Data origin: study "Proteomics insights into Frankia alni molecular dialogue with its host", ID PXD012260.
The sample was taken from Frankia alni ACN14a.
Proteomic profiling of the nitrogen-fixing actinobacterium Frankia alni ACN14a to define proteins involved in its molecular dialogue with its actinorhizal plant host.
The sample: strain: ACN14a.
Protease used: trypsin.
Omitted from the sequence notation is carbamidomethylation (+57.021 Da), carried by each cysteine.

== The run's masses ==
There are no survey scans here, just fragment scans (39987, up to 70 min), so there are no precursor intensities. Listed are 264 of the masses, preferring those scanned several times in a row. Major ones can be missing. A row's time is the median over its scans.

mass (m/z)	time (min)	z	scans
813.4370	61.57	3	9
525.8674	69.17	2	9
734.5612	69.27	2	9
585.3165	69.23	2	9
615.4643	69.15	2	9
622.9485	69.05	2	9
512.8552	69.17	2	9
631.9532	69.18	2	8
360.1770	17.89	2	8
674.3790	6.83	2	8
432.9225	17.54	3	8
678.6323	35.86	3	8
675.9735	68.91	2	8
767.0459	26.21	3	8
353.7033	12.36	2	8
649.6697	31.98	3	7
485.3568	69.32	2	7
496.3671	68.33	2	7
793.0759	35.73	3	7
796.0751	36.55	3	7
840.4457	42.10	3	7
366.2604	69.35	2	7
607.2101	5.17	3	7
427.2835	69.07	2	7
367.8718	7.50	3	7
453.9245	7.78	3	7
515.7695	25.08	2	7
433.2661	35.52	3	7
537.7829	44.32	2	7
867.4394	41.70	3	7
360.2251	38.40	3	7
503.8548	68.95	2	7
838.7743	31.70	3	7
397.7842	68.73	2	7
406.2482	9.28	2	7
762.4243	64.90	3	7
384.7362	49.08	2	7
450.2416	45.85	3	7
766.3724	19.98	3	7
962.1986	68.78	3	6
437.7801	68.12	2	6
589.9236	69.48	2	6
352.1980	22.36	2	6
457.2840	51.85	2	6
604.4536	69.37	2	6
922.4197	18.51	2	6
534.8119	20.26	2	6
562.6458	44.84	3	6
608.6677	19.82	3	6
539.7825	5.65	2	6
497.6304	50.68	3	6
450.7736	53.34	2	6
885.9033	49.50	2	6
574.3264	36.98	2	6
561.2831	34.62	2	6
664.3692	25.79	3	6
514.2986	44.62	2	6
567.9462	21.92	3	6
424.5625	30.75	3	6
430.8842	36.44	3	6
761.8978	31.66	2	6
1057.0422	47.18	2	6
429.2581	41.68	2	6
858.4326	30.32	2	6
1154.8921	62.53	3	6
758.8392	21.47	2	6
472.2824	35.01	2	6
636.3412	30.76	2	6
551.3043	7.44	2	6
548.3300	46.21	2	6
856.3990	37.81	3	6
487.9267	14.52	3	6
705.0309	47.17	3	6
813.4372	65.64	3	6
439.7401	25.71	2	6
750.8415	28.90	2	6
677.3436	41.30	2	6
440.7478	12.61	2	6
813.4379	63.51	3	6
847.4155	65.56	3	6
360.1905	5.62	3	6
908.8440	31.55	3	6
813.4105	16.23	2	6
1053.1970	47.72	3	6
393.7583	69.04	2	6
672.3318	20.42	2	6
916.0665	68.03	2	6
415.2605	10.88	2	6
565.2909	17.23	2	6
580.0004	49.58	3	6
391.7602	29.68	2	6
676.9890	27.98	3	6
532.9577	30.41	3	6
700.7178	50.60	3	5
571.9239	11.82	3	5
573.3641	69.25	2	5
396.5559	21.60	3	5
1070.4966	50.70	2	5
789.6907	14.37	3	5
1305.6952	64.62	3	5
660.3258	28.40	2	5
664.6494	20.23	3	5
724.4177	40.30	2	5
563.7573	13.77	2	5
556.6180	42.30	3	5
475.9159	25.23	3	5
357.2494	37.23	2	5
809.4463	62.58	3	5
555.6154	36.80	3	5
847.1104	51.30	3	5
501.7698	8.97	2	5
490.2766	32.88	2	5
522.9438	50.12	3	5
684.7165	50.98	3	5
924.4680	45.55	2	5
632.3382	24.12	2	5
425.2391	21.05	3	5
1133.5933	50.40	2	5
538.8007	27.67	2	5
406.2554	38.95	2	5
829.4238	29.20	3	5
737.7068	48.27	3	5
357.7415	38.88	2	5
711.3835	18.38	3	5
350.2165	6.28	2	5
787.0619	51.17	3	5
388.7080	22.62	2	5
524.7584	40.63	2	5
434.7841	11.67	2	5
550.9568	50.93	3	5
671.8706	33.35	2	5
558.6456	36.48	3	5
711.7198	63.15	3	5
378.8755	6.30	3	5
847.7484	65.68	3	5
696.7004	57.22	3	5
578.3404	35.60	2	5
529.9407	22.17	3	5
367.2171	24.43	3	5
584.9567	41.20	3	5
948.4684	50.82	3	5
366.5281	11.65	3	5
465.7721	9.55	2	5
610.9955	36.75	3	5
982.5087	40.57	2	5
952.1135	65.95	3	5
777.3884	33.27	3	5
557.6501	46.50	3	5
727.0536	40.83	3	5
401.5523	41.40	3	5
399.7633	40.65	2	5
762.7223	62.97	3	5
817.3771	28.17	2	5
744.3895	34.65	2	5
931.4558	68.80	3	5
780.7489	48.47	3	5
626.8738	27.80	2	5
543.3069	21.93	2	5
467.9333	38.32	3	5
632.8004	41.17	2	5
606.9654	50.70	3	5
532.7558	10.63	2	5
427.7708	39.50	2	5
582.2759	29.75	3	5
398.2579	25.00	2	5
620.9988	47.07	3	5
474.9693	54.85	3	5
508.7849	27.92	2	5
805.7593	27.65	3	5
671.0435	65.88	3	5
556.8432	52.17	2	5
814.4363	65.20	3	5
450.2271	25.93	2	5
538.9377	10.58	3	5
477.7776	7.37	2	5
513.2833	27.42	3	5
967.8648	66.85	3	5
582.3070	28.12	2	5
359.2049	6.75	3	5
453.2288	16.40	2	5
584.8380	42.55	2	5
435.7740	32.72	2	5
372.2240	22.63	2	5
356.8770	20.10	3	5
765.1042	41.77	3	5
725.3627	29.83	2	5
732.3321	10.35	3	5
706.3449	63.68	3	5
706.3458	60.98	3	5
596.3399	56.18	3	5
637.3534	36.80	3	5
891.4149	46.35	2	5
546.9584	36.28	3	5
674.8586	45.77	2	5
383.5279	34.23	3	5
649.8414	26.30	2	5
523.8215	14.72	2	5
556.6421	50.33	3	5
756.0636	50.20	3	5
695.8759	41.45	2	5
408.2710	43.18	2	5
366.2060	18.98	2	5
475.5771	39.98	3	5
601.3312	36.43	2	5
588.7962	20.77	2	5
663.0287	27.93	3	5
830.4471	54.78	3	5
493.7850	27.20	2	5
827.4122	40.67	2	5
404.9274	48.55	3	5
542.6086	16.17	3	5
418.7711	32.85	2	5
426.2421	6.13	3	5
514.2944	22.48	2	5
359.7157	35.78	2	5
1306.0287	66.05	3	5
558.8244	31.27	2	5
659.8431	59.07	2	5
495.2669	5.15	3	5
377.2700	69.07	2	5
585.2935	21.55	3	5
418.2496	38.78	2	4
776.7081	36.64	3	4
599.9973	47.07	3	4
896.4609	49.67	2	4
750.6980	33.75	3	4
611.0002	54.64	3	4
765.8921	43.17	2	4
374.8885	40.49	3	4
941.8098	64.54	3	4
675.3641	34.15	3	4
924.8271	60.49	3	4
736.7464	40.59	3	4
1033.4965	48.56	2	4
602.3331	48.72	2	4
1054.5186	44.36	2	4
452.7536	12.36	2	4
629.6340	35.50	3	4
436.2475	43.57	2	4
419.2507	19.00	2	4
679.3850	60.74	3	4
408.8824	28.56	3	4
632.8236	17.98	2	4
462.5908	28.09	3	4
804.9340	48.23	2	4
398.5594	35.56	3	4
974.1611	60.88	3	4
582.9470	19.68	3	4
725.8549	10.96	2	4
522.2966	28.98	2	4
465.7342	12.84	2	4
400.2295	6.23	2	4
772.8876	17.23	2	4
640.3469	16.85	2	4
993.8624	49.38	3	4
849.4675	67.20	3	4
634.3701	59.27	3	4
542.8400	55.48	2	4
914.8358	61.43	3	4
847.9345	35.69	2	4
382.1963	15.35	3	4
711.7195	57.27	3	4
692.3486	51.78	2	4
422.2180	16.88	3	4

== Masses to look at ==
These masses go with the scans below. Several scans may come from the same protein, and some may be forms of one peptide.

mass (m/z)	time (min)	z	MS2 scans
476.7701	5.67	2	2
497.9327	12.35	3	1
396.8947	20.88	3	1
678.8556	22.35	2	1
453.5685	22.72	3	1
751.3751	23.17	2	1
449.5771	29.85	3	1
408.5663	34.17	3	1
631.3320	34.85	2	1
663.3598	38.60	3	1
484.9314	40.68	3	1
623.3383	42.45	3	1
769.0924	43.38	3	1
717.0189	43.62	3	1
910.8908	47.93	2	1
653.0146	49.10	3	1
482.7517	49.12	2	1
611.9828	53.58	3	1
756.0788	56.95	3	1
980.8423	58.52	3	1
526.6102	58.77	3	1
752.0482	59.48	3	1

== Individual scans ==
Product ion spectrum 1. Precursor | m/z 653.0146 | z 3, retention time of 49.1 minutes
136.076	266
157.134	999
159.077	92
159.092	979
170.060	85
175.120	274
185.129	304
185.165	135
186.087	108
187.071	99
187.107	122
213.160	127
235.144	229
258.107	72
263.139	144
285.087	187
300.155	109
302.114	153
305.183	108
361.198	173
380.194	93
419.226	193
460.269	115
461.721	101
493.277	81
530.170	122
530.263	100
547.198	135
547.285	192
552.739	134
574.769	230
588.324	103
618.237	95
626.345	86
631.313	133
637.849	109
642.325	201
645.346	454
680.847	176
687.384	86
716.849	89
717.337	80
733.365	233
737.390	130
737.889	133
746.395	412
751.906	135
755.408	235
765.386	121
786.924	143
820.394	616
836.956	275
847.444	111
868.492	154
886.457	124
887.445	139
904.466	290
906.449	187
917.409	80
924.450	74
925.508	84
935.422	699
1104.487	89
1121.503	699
Putative IDs:
#1 YVLHELLGQGTTGQVWR (confidence 99%)
Peak identities: 136.076 imm Y; 159.092 imm W; 175.120 y1; 235.144 a2; 263.139 b2; 361.198 y2; 380.194 int(LHE); 460.269 y3; 493.277 int(LHEL); 547.285 b10-NH3++; 588.324 y4; 642.325 b5; 645.346 y5; 737.390 b6-H2O; 746.395 y6; 755.408 b6; 847.444 y7; 868.492 b7; 886.457 y8-H2O; 887.445 y8-NH3; 904.466 y8; 925.508 b8
Probable co-eluting peptide: AIWDSWQNGTK [z=2] - 185.129 b2; 305.183 y3; 419.226 y4; 733.365 y6; 820.394 y7; 935.422 y8; 1121.503 y9

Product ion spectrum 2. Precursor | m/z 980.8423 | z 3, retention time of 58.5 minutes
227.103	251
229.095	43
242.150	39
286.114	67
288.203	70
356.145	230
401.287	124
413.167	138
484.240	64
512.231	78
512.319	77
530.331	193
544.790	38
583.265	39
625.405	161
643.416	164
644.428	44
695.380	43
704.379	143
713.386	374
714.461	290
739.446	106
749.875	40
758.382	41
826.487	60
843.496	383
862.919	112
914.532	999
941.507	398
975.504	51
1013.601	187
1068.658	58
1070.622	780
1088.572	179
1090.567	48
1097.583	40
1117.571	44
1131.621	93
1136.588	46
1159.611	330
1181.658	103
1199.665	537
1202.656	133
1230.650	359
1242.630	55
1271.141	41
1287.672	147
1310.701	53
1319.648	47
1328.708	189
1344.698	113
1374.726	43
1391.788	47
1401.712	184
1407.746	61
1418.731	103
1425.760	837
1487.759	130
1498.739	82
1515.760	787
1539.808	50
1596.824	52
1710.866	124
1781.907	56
Putative IDs:
#1 LRELINSDFAAGGGNPEEGVAEAIELLR (confidence 99%)
Peak identities: 227.103 int(PE); 229.095 int(GGN); 286.114 int(GGGN); 288.203 y2; 356.145 int(PEE); 401.287 y3; 413.167 int(PEEG); 512.319 b4; 530.331 y4; 544.790 b9++; 625.405 b5; 643.416 y5; 704.379 y13-H2O++; 713.386 y13++; 739.446 b6; 749.875 b15-NH3++; 758.382 b15++; 826.487 b7; 843.496 y7; 862.919 b17-NH3++; 914.532 y8; 941.507 b8; 1013.601 y9; 1070.622 y10; 1088.572 b9; 1131.621 a10; 1159.611 b10; 1181.658 y11-H2O; 1199.665 y11; 1202.656 a11; 1230.650 b11; 1287.672 b12; 1310.701 y12-H2O; 1328.708 y12; 1344.698 b13; 1401.712 b14; 1407.746 y13-H2O; 1425.760 y13; 1487.759 a15; 1498.739 b15-NH3; 1515.760 b15; 1539.808 y14; 1596.824 y15; 1710.866 y17; 1781.907 y18

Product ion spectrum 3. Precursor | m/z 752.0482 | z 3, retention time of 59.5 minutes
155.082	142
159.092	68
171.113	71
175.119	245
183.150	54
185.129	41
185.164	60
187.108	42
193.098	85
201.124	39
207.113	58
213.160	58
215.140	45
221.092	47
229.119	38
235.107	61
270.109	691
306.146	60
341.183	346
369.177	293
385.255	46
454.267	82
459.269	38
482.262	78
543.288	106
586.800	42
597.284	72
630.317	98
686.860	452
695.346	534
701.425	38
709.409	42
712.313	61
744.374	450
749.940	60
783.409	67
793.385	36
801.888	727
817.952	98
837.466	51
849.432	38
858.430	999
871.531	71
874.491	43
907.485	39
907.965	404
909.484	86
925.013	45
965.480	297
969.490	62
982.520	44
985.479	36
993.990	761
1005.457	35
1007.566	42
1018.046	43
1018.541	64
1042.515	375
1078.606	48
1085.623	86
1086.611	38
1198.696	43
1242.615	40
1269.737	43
Putative IDs:
#1 GLPGDVLDDLSWWTRPAAER (confidence 99%)
Peak identities: 155.082 int(PG); 159.092 imm W; 171.113 b2; 175.119 y1; 185.164 int(VL-CO); 201.124 int(LS); 213.160 int(VL); 229.119 int(LD); 270.109 int(PGD); 369.177 int(PGDV); 482.262 int(PGDVL); 543.288 y5; 586.800 y9++; 630.317 y10++; 686.860 y11++; 695.346 y18+++; 744.374 y12++; 783.409 y7-NH3; 801.888 y13++; 849.432 y14-H2O++; 858.430 y14++; 907.965 y15++; 965.480 y16++; 969.490 y8-NH3; 985.479 y17-NH3++; 993.990 y17++; 1042.515 y18++; 1242.615 y10-NH3

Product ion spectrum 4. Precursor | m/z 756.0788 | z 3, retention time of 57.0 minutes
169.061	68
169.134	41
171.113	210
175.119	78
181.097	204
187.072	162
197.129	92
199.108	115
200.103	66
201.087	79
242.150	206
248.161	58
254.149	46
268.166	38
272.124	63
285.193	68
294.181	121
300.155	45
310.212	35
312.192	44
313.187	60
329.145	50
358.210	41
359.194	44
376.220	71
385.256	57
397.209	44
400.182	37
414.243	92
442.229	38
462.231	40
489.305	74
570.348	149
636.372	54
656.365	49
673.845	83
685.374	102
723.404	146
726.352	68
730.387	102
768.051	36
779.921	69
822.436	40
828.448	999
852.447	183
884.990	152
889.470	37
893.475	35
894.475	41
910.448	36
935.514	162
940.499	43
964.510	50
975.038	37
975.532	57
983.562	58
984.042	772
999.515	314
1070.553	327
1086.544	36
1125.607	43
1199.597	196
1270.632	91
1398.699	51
Putative IDs:
#1 EGIPTLPVLYALQADDRPAAR (confidence 99%)
Peak identities: 169.061 b2-H2O; 169.134 int(PV-CO); 175.119 y1; 181.097 int(PT-H2O); 187.072 b2; 197.129 int(PV); 199.108 int(PT); 200.103 int(QA); 268.166 int(GIP); 294.181 int(IPT-H2O); 300.155 b3; 310.212 int(LPV); 312.192 int(IPT); 397.209 b4; 414.243 y4; 570.348 y5; 656.365 y18+++; 673.845 y12++; 685.374 y6; 730.387 y13++; 779.921 y14++; 828.448 y15++; 884.990 y16++; 935.514 y17++; 975.038 y18-H2O++; 975.532 y18-H2O++ iso1; 984.042 y18++
Probable co-eluting peptide: LGAAEAFESFLQTK [z=2] - 171.113 b2; 242.150 b3; 248.161 y2; 313.187 b4; 376.220 y3; 442.229 b5; 489.305 y4; 636.372 y5; 723.404 y6; 852.447 y7; 999.515 y8; 1070.553 y9; 1199.597 y10; 1270.632 y11; 1398.699 y13

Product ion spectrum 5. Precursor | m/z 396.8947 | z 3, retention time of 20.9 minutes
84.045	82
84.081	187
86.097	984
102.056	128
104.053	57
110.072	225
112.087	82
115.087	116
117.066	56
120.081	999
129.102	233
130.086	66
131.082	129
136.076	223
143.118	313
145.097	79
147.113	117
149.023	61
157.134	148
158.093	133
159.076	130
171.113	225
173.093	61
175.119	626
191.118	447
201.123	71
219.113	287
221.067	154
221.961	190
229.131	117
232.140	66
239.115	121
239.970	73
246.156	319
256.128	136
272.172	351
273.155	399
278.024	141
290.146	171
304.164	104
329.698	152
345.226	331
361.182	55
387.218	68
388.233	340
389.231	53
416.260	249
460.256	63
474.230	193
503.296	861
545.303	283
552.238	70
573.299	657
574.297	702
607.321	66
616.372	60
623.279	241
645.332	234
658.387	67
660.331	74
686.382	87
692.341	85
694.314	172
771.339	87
Putative IDs:
#1 TSREVISAVAR (confidence 99%)
Peak identities: 84.045 imm E-H2O; 86.097 imm L/I; 102.056 imm E; 112.087 imm R-NH3; 158.093 y1-NH3; 175.119 y1; 229.131 y2-NH3; 246.156 y2; 345.226 y3; 416.260 y4; 474.230 b4; 503.296 y5; 545.303 a5; 573.299 b5; 616.372 y6; 658.387 a6; 686.382 b6

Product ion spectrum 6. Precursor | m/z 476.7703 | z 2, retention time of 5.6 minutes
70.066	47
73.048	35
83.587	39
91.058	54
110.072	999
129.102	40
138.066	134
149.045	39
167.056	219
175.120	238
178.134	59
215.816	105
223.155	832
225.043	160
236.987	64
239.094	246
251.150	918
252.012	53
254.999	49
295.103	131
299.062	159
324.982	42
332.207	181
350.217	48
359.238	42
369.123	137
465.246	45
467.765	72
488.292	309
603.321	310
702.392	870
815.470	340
Putative IDs:
#1 HLVDAGGKR (confidence 99%)
Peak identities: 110.072 imm H; 175.120 y1; 223.155 a2; 251.150 b2; 332.207 b3-H2O; 350.217 b3; 465.246 b4; 467.765 prec-H2O++; 488.292 y5; 603.321 y6; 702.392 y7; 815.470 y8

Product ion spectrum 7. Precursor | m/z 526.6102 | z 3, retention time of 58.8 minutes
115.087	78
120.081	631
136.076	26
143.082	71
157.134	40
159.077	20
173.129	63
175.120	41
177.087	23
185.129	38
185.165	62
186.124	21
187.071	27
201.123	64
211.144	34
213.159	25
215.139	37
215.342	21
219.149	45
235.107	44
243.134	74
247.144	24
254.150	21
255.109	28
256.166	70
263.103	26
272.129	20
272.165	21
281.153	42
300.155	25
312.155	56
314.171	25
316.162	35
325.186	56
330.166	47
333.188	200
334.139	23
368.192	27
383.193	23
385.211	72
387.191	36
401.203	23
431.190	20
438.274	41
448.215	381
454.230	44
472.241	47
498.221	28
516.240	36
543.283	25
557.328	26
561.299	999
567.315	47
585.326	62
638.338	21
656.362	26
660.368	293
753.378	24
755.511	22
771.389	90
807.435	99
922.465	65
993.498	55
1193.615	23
Putative IDs:
#1 AALESLADFVIDRTG (confidence 99%)
Peak identities: 115.087 a2; 120.081 imm F; 143.082 b2; 157.134 int(AL-CO); 159.077 y2-H2O; 173.129 int(SL-CO); 177.087 y2; 185.129 int(AL); 185.165 int(VI-CO); 187.071 int(AD); 201.123 int(SL); 213.159 int(VI); 215.139 int(LE-CO); 219.149 int(FV-CO); 235.107 int(DF-CO); 243.134 int(LE); 247.144 int(FV); 256.166 b3; 263.103 int(DF); 281.153 y5++; 300.155 int(LAD); 312.155 int(LES-H2O); 314.171 int(ALE); 316.162 y3-NH3; 330.166 int(LES); 333.188 y3; 334.139 int(ADF); 385.211 b4; 401.203 int(ALES); 431.190 y4-NH3; 448.215 y4; 454.230 b5-H2O; 472.241 b5; 543.283 y5-H2O; 557.328 a6; 561.299 y5; 567.315 b6-H2O; 585.326 b6; 656.362 b7; 660.368 y6; 753.378 b8-H2O; 771.389 b8; 807.435 y7; 922.465 y8; 993.498 y9; 1193.615 y11

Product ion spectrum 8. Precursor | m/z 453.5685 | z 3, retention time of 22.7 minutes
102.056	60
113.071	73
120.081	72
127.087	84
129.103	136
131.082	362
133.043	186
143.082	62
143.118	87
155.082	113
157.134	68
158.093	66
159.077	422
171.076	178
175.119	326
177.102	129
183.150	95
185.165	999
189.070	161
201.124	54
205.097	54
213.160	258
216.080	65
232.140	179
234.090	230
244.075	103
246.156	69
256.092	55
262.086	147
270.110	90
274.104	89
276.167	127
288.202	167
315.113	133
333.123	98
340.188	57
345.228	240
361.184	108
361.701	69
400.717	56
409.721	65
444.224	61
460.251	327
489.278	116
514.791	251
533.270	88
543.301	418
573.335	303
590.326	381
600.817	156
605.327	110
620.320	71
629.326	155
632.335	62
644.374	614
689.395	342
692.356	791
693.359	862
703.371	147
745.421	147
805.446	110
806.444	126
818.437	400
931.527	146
Putative IDs:
#1 ASDITADLGPAATR (confidence 90%)
Peak identities: 131.082 a2; 158.093 y1-NH3; 159.077 b2; 175.119 y1; 256.092 b3-H2O; 274.104 b3; 276.167 y2; 400.717 y8++; 543.301 y11++; 600.817 y12++

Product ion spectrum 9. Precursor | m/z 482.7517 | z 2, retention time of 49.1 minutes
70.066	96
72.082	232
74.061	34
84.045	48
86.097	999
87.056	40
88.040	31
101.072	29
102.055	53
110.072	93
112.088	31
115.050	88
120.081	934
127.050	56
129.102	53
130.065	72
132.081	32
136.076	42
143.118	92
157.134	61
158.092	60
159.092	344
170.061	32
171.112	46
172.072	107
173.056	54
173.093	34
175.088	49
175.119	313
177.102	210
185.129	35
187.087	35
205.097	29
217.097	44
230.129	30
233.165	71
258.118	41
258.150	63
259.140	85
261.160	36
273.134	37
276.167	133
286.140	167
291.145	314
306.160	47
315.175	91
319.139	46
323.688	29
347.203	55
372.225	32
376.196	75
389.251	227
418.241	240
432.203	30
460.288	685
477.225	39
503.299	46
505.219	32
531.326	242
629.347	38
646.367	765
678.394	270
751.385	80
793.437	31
Putative IDs:
#1 GGGFWALTR (confidence 99%)
Peak identities: 74.061 imm T; 86.097 imm L/I; 87.056 a2; 112.088 imm R-NH3; 115.050 b2; 120.081 imm F; 157.134 int(AL-CO); 158.092 y1-NH3; 159.092 imm W; 172.072 b3; 175.119 y1; 177.102 int(GF-CO); 185.129 int(AL); 205.097 int(GF); 259.140 y2-NH3; 276.167 y2; 291.145 a4; 315.175 y5-NH3++; 319.139 b4; 323.688 y5++; 372.225 y3-NH3; 389.251 y3; 460.288 y4; 477.225 a5; 505.219 b5; 629.347 y5-NH3; 646.367 y5; 793.437 y6
Probable co-eluting peptide: DGLFLAATR [z=2] - 173.056 b2; 286.140 b3; 347.203 y3; 418.241 y4; 531.326 y5; 678.394 y6

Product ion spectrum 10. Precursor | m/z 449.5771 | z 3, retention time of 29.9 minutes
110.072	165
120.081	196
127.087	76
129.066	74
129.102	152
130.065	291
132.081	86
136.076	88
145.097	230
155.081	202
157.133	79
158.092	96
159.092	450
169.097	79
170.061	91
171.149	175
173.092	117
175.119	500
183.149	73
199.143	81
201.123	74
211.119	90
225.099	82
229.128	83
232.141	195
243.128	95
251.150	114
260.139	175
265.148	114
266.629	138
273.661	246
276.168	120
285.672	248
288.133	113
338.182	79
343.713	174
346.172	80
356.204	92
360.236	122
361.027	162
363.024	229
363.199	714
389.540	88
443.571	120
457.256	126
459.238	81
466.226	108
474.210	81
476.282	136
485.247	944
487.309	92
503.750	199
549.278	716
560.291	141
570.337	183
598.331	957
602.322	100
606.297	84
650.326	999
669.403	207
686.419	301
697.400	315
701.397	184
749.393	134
Putative IDs:
#1 ARQELVTWSTR (confidence 99%)
Peak identities: 158.092 y1-NH3; 159.092 imm W; 175.119 y1; 201.123 int(VT); 211.119 b2-NH3; 243.128 b4++; 260.139 int(TW-CO); 266.629 y4-NH3++; 276.168 y2; 288.133 int(TW); 346.172 y3-NH3; 356.204 b3; 363.199 y3; 443.571 prec-H2O+++; 485.247 b4; 549.278 y4; 560.291 y9++; 570.337 a5; 598.331 b5; 650.326 y5; 669.403 a6; 697.400 b6; 749.393 y6

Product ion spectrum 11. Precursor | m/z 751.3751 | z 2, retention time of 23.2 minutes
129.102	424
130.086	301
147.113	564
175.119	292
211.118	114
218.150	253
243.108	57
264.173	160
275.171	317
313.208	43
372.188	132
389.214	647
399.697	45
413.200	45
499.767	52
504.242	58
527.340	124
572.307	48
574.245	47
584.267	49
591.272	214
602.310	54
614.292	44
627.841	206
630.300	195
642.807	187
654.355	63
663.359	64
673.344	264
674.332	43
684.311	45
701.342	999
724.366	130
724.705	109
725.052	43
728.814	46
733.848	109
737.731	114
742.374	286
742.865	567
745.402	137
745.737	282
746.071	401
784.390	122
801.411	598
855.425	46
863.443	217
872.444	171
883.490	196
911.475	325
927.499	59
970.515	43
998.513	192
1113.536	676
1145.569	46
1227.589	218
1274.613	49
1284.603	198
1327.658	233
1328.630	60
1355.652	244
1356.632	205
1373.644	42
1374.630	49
Putative IDs:
#1 ARECLAPLSDNGAK (confidence 99%)
Peak identities: 129.102 y1-H2O; 130.086 y1-NH3; 147.113 y1; 211.118 b2-NH3; 218.150 y2; 243.108 int(NGA); 275.171 y3; 372.188 y4-NH3; 389.214 y4; 399.697 b7++; 499.767 b9++; 504.242 y5; 574.245 y6-NH3; 584.267 int(PLSDNG); 591.272 y6; 602.310 a5; 614.292 b11++; 630.300 b5; 642.807 b12++; 673.344 a6; 684.311 b6-NH3; 701.342 b6; 742.374 prec-H2O++; 742.865 prec-NH3++; 784.390 y8-NH3; 801.411 y8; 855.425 y9-NH3; 872.444 y9; 911.475 b8; 970.515 a9; 998.513 b9; 1113.536 b10; 1145.569 y11; 1227.589 b11; 1274.613 y12; 1284.603 b12; 1355.652 b13

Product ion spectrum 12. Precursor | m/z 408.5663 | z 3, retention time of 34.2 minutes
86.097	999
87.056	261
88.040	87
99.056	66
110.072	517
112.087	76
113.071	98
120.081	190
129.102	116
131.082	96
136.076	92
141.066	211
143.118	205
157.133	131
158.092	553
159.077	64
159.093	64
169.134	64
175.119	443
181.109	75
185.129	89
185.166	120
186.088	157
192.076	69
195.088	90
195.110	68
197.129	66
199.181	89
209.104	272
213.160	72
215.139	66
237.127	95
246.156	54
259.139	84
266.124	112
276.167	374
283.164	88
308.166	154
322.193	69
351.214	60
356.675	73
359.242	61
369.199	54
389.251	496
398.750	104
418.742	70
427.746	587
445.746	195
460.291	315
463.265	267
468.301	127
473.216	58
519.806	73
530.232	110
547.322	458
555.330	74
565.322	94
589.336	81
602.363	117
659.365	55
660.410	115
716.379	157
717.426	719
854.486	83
Putative IDs:
#1 NALAHGLSALTR (confidence 99%)
Peak identities: 86.097 imm L/I; 87.056 a1; 110.072 imm H; 112.087 imm R-NH3; 131.082 int(SA-CO); 141.066 int(SA-H2O); 157.133 int(AL-CO); 158.092 a2; 159.077 int(SA); 175.119 y1; 181.109 int(AH-CO); 185.129 int(AL); 186.088 b2; 195.088 int(HG); 197.129 int(LT-H2O); 209.104 int(AH); 215.139 int(LT); 259.139 y2-NH3; 266.124 int(AHG); 276.167 y2; 322.193 y6-NH3++; 389.251 y3; 418.742 y8-H2O++; 427.746 y8++; 460.291 y4; 463.265 y9++; 519.806 y10++; 547.322 y5; 555.330 y11++; 659.365 b7-H2O; 660.410 y6; 717.426 y7; 854.486 y8

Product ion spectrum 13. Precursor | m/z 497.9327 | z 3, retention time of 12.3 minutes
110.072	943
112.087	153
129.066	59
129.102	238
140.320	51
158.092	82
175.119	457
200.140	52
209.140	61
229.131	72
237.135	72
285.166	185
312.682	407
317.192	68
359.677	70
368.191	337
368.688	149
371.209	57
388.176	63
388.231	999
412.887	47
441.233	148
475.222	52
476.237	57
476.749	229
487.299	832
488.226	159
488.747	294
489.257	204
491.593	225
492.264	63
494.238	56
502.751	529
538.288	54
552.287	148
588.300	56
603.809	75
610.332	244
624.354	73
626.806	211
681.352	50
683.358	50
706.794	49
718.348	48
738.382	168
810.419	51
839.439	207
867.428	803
Putative IDs:
#1 AGRPVEAGEHVAAAR selected as M+1 (confidence 99%)
Peak identities: 110.072 imm H; 112.087 imm R-NH3; 129.066 b2; 158.092 y1-NH3; 175.119 y1; 209.140 int(HV-CO); 229.131 y2-NH3; 237.135 int(HV); 285.166 b3; 312.682 y6++; 317.192 y3; 368.191 y7-H2O++; 368.688 y7-NH3++; 371.209 y4-NH3; 388.231 y4; 441.233 y9++; 487.299 y5; 491.593 prec-H2O+++; 494.238 b10-NH3++; 502.751 b10++; 552.287 b11++; 603.809 y12++; 610.332 b6; 624.354 y6; 738.382 b8; 810.419 y8; 839.439 a9; 867.428 b9

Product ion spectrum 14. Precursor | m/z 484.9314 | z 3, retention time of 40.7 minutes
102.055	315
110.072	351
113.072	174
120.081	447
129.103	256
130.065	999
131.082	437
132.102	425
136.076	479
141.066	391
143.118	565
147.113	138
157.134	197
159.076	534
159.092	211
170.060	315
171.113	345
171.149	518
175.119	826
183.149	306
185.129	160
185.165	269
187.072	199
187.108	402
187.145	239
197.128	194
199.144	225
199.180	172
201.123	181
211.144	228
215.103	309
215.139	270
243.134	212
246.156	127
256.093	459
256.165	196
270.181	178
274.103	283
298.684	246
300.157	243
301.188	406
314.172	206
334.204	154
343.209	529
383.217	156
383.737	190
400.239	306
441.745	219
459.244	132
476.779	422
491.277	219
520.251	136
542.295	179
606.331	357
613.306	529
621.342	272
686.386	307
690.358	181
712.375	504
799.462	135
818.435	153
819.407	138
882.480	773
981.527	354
Putative IDs:
#1 GTDVVVGLVETHAR (confidence 99%)
Peak identities: 102.055 imm E; 110.072 imm H; 131.082 a2; 141.066 b2-H2O; 159.076 b2; 175.119 y1; 246.156 y2; 256.093 b3-H2O; 256.165 int(VVG); 270.181 int(VGL); 274.103 b3; 314.172 int(DVV); 383.217 y3; 441.745 y8++; 491.277 y9++; 613.306 y5; 712.375 y6; 882.480 y8

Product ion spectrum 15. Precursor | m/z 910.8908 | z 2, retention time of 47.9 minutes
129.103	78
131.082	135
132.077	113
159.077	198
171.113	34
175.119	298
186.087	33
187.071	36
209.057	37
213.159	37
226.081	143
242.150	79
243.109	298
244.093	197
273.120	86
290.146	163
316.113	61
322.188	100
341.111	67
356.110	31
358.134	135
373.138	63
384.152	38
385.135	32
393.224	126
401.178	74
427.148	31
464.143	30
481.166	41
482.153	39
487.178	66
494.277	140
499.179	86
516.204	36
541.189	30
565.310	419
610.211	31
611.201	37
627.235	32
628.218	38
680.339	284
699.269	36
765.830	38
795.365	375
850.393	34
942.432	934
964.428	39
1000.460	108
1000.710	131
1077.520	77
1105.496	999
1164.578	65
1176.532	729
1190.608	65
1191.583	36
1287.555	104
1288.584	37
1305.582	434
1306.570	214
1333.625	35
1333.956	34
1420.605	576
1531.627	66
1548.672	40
Putative IDs:
#1 SANQDEAYFDDATAFR (confidence 99%)
Peak identities: 131.082 a2; 159.077 b2; 175.119 y1; 186.087 int(AN); 187.071 int(DA); 243.109 int(NQ); 244.093 int(QD); 273.120 b3; 316.113 int(DEA); 322.188 y2; 358.134 int(NQD); 373.138 int(QDE); 384.152 b4-NH3; 393.224 y3; 401.178 b4; 487.178 int(NQDE); 494.277 y4; 499.179 b5-NH3; 516.204 b5; 565.310 y5; 627.235 b6-H2O; 628.218 b6-NH3; 680.339 y6; 765.830 y13-H2O++; 795.365 y7; 942.432 y8; 1105.496 y9; 1176.532 y10; 1287.555 y11-H2O; 1305.582 y11; 1420.605 y12; 1531.627 y13-NH3; 1548.672 y13
Probable co-eluting peptide: SAGVDSIILNSSGEVSER [z=2] - 850.393 y8; 964.428 y9; 1077.520 y10; 1190.608 y11

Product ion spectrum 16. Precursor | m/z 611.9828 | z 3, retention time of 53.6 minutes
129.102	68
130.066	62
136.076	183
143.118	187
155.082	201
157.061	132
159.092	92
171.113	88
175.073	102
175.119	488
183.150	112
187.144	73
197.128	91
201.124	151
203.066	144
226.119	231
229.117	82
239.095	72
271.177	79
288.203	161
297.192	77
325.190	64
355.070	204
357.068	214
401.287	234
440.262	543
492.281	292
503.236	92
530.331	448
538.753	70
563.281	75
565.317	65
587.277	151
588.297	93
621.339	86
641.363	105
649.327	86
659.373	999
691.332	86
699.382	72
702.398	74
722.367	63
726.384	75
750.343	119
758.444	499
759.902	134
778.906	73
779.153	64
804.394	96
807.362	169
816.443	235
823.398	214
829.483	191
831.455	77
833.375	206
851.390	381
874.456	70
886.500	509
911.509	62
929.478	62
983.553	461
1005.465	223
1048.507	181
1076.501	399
Putative IDs:
#1 SDLDRYTPGAVEELLR (confidence 99%)
Peak identities: 136.076 imm Y; 143.118 int(AV-CO); 155.082 int(PG); 171.113 int(AV); 175.073 a2; 175.119 y1; 201.124 int(DL-CO); 203.066 b2; 226.119 int(PGA); 229.117 int(DL); 271.177 y2-NH3; 288.203 y2; 325.190 int(PGAV); 401.287 y3; 492.281 y9++; 503.236 b9++; 530.331 y4; 538.753 b10++; 587.277 b5; 641.363 y5-H2O; 659.373 y5; 750.343 b6; 758.444 y6; 759.902 y13++; 816.443 y14++; 823.398 a7; 829.483 y7; 833.375 b7-H2O; 851.390 b7; 886.500 y8; 983.553 y9; 1005.465 b9; 1048.507 a10; 1076.501 b10

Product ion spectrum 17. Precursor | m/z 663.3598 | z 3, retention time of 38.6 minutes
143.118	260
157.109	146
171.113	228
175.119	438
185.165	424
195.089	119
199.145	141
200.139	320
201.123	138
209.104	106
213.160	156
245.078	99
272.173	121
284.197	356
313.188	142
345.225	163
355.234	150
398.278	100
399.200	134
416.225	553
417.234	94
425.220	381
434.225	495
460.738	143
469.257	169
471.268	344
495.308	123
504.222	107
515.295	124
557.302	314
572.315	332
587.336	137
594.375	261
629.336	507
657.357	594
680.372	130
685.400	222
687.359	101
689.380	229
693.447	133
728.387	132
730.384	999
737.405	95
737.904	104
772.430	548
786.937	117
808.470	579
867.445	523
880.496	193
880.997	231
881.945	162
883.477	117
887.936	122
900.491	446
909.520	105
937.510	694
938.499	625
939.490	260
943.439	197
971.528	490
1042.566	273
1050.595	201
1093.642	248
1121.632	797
Putative IDs:
#1 RPAVAVVDELAHTNVPGSR (confidence 99%)
Peak identities: 143.118 int(AV-CO); 157.109 y1-H2O; 171.113 int(AV); 175.119 y1; 199.145 int(VV); 209.104 int(AH); 245.078 int(DE); 399.200 y4-NH3; 416.225 y4; 425.220 y8-H2O++; 434.225 y8++; 460.738 b9-NH3++; 469.257 b9++; 495.308 b5; 515.295 y5; 594.375 b6; 629.336 y6; 657.357 prec-H2O+++; 680.372 b13++; 693.447 b7; 728.387 b14-H2O++; 730.384 y7; 737.405 b14++; 737.904 b14++ iso1; 786.937 b15++; 808.470 b8; 867.445 y8; 909.520 a9; 937.510 b9; 1050.595 b10; 1093.642 a11; 1121.632 b11

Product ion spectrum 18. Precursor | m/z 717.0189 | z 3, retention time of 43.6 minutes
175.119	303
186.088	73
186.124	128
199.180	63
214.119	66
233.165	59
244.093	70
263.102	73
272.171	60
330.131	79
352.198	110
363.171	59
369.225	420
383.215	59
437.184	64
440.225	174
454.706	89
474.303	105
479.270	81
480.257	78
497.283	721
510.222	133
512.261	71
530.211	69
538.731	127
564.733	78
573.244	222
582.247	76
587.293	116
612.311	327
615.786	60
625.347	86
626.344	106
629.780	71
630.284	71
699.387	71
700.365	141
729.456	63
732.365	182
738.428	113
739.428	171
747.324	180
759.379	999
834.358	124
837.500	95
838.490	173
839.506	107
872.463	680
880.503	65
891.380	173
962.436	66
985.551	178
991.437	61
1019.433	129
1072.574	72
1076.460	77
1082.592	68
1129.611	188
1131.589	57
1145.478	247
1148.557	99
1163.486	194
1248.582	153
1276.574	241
Putative IDs:
#1 RPADFCSGQGSLIFDQPPR selected as M+1 (confidence 99%)
Peak identities: 175.119 y1; 186.088 int(GQ); 244.093 int(DQ); 263.102 int(DF); 272.171 y2; 352.198 y3-NH3; 369.225 y3; 437.184 b8-H2O++; 440.225 b4; 479.270 y4-H2O; 480.257 y4-NH3; 497.283 y4; 510.222 b9++; 538.731 b10++; 573.244 b11-H2O++; 582.247 b11++; 587.293 b5; 612.311 y5; 629.780 b12-H2O++; 630.284 b12-NH3++; 747.324 b6; 759.379 y6; 834.358 b7; 872.463 y7; 891.380 b8; 985.551 y8; 991.437 a9; 1019.433 b9; 1072.574 y9; 1076.460 b10; 1129.611 y10; 1145.478 b11-H2O; 1163.486 b11; 1248.582 a12; 1276.574 b12

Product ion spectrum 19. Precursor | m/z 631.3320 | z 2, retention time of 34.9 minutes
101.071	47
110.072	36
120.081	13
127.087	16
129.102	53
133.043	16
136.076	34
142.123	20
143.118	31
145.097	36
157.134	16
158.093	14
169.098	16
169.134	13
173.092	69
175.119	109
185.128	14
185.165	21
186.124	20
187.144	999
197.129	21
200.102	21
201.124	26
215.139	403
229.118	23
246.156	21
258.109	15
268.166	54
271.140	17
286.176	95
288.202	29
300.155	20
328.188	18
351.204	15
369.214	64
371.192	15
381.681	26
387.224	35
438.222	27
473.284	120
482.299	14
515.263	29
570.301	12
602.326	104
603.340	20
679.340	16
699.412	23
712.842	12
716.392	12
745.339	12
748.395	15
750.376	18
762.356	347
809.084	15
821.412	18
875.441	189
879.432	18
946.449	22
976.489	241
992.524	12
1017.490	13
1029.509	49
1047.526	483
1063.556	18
Putative IDs:
#1 TIATLCEGQIR (confidence 99%)
Peak identities: 101.071 imm Q; 133.043 imm C(cam); 145.097 int(AT-CO); 157.134 int(IA-CO); 158.093 y1-NH3; 173.092 int(AT); 175.119 y1; 185.128 int(IA); 187.144 a2; 197.129 b2-H2O; 215.139 b2; 268.166 b3-H2O; 286.176 b3; 288.202 y2; 369.214 b4-H2O; 381.681 y6++; 387.224 b4; 438.222 y7++; 473.284 y4; 482.299 b5-H2O; 515.263 y9-H2O++; 602.326 y5; 762.356 y6; 875.441 y7; 976.489 y8; 1029.509 y9-H2O; 1047.526 y9
Probable co-eluting peptide: VLDLAAGTATSSR [z=2] - 328.188 b3; 679.340 y7; 750.376 y8; 821.412 y9

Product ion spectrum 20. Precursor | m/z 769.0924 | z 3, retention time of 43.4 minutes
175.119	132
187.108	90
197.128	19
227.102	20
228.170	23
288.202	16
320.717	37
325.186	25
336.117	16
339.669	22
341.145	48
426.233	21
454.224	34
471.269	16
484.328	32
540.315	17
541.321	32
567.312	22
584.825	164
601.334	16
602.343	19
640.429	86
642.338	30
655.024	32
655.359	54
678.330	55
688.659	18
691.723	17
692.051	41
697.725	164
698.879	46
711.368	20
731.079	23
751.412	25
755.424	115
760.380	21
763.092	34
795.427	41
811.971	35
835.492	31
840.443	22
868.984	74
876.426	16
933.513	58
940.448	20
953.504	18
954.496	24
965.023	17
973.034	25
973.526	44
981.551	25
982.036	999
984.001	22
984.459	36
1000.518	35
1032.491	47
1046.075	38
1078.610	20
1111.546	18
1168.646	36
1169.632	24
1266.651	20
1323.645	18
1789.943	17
Putative IDs:
#1 DVKPENILIDTSQPDRPIVR (confidence 99%)
Peak identities: 175.119 y1; 187.108 a2; 227.102 int(PE); 228.170 int(VK); 320.717 y5++; 325.186 b3-H2O; 341.145 int(PEN); 484.328 y4; 567.312 int(PENIL); 584.825 y10++; 640.429 y5; 642.338 y11++; 655.024 y17+++; 655.359 y17+++ iso1; 697.725 y18+++; 698.879 y12++; 755.424 y13++; 763.092 prec-H2O+++; 811.971 y14++; 835.492 y7-NH3; 868.984 y15++; 933.513 y16++; 973.034 y17-H2O++; 973.526 y17-NH3++; 982.036 y17++; 1046.075 y18++; 1168.646 y10; 1266.651 y11-NH3

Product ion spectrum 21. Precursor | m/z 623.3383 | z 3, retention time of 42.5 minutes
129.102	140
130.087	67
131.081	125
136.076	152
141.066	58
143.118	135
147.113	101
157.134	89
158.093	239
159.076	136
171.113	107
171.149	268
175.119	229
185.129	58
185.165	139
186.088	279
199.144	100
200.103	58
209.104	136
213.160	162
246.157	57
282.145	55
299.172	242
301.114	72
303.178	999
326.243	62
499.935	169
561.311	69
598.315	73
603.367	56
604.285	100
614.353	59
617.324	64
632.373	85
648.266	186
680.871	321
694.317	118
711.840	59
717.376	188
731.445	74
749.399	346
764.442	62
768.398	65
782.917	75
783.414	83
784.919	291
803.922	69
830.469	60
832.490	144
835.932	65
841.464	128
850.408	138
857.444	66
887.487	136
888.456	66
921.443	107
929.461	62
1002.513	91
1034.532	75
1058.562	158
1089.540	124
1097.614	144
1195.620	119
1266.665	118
Putative IDs:
#1 NALAHGLSALTRFPDQR selected as M+1 (confidence 90%)
Peak identities: 158.093 a2; 175.119 y1; 186.088 b2; 282.145 b3-NH3; 299.172 b3; 303.178 y2; 561.311 y15+++; 617.324 prec-NH3+++; 680.871 y12++; 749.399 y13++; 782.917 b15++; 783.414 b15++ iso1; 784.919 y14++; 841.464 y15++

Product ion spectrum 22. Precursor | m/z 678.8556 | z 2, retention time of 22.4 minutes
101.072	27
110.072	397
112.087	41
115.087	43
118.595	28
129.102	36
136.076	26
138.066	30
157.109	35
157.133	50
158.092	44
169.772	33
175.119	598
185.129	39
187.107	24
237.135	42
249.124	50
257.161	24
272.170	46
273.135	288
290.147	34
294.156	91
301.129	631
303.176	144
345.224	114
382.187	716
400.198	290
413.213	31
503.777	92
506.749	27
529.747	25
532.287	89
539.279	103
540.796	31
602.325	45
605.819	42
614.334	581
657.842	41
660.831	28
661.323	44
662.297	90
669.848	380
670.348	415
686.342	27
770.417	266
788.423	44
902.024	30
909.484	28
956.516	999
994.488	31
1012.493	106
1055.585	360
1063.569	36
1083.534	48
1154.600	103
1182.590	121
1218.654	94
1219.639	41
Putative IDs:
#1 EFGPRPAQEAVR (confidence 95%)
Peak identities: 101.072 imm Q; 112.087 imm R-NH3; 157.109 y1-H2O; 158.092 y1-NH3; 175.119 y1; 249.124 a2; 257.161 y2-NH3; 345.224 y3; 503.777 y9-NH3++; 506.749 b9++; 532.287 y10-NH3++; 540.796 y10++; 602.325 y5; 605.819 y11-NH3++; 614.334 y11++; 669.848 prec-H2O++; 670.348 prec-NH3++; 770.417 y7; 909.484 y8-NH3; 994.488 b9-H2O; 1012.493 b9; 1063.569 y10-NH3; 1083.534 b10; 1154.600 a11; 1182.590 b11

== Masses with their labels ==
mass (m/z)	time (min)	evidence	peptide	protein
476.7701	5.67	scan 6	HLVDAGGKR	Heptaprenyl diphosphate synthase component II (HEPPP synthase subunit 2) (Q0RRV4)
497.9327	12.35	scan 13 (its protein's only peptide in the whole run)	AGRPVEAGEHVAAAR selected as M+1	Fibronectin type-III domain-containing protein (Q0RDT5) (rests on one peptide)
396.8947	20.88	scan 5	TSREVISAVAR	Cytochrome P450 (Q0RF43)
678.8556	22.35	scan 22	EFGPRPAQEAVR	non-specific serine/threonine protein kinase (Q0RDK5)
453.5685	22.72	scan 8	ASDITADLGPAATR	Heptaprenyl diphosphate synthase component II (HEPPP synthase subunit 2) (Q0RRV4)
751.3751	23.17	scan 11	ARECLAPLSDNGAK	Heptaprenyl diphosphate synthase component II (HEPPP synthase subunit 2) (Q0RRV4)
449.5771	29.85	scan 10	ARQELVTWSTR	Heptaprenyl diphosphate synthase component II (HEPPP synthase subunit 2) (Q0RRV4)
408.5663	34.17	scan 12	NALAHGLSALTR	Cytochrome P450 (Q0RF43)
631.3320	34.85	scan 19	TIATLCEGQIR	Heptaprenyl diphosphate synthase component II (HEPPP synthase subunit 2) (Q0RRV4)
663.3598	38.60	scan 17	RPAVAVVDELAHTNVPGSR	kdpD
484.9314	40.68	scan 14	GTDVVVGLVETHAR	kdpD
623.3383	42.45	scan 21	NALAHGLSALTRFPDQR selected as M+1	Cytochrome P450 (Q0RF43)
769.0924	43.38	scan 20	DVKPENILIDTSQPDRPIVR	non-specific serine/threonine protein kinase (Q0RDK5)
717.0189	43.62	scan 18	RPADFCSGQGSLIFDQPPR selected as M+1	Cytochrome P450 (Q0RF43)
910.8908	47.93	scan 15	SANQDEAYFDDATAFR	Cytochrome P450 (Q0RF43)
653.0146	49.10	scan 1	YVLHELLGQGTTGQVWR	non-specific serine/threonine protein kinase (Q0RDK5)
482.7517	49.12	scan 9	GGGFWALTR	Cytochrome P450 (Q0RF43)
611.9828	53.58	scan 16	SDLDRYTPGAVEELLR	Cytochrome P450 (Q0RF43)
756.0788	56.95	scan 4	EGIPTLPVLYALQADDRPAAR	Heptaprenyl diphosphate synthase component II (HEPPP synthase subunit 2) (Q0RRV4)
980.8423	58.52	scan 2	LRELINSDFAAGGGNPEEGVAEAIELLR	Heptaprenyl diphosphate synthase component II (HEPPP synthase subunit 2) (Q0RRV4)
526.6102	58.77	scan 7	AALESLADFVIDRTG	Heptaprenyl diphosphate synthase component II (HEPPP synthase subunit 2) (Q0RRV4)
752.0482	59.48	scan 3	GLPGDVLDDLSWWTRPAAER	Cytochrome P450 (Q0RF43)

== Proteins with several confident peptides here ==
- Scans 1, 20 and 22: 3 peptides of non-specific serine/threonine protein kinase (FRAAL5831, Q0RDK5). These scans cover residues 35-51, 126-137 and 158-177 of its 741 residues.
- Scans 2, 4, 6, 7, 8, 10, 11 and 19: 8 peptides of Heptaprenyl diphosphate synthase component II (HEPPP synthase subunit 2) (FRAAL1046, Q0RRV4). These scans cover residues 7-15, 88-101, 106-116, 201-249 and 257-296 of its 296 residues.
- Scans 3, 5, 9, 12, 15, 16, 18 and 21: 8 peptides of Cytochrome P450 (FRAAL5275, Q0RF43). These scans cover residues 6-25, 52-60, 70-88, 130-140, 262-278, 283-298 and 334-349 of its 423 residues.
- Scans 14 and 17: 2 peptides of histidine kinase (kdpD, Q0RF14). These scans cover residues 56-69 and 106-124 of its 880 residues.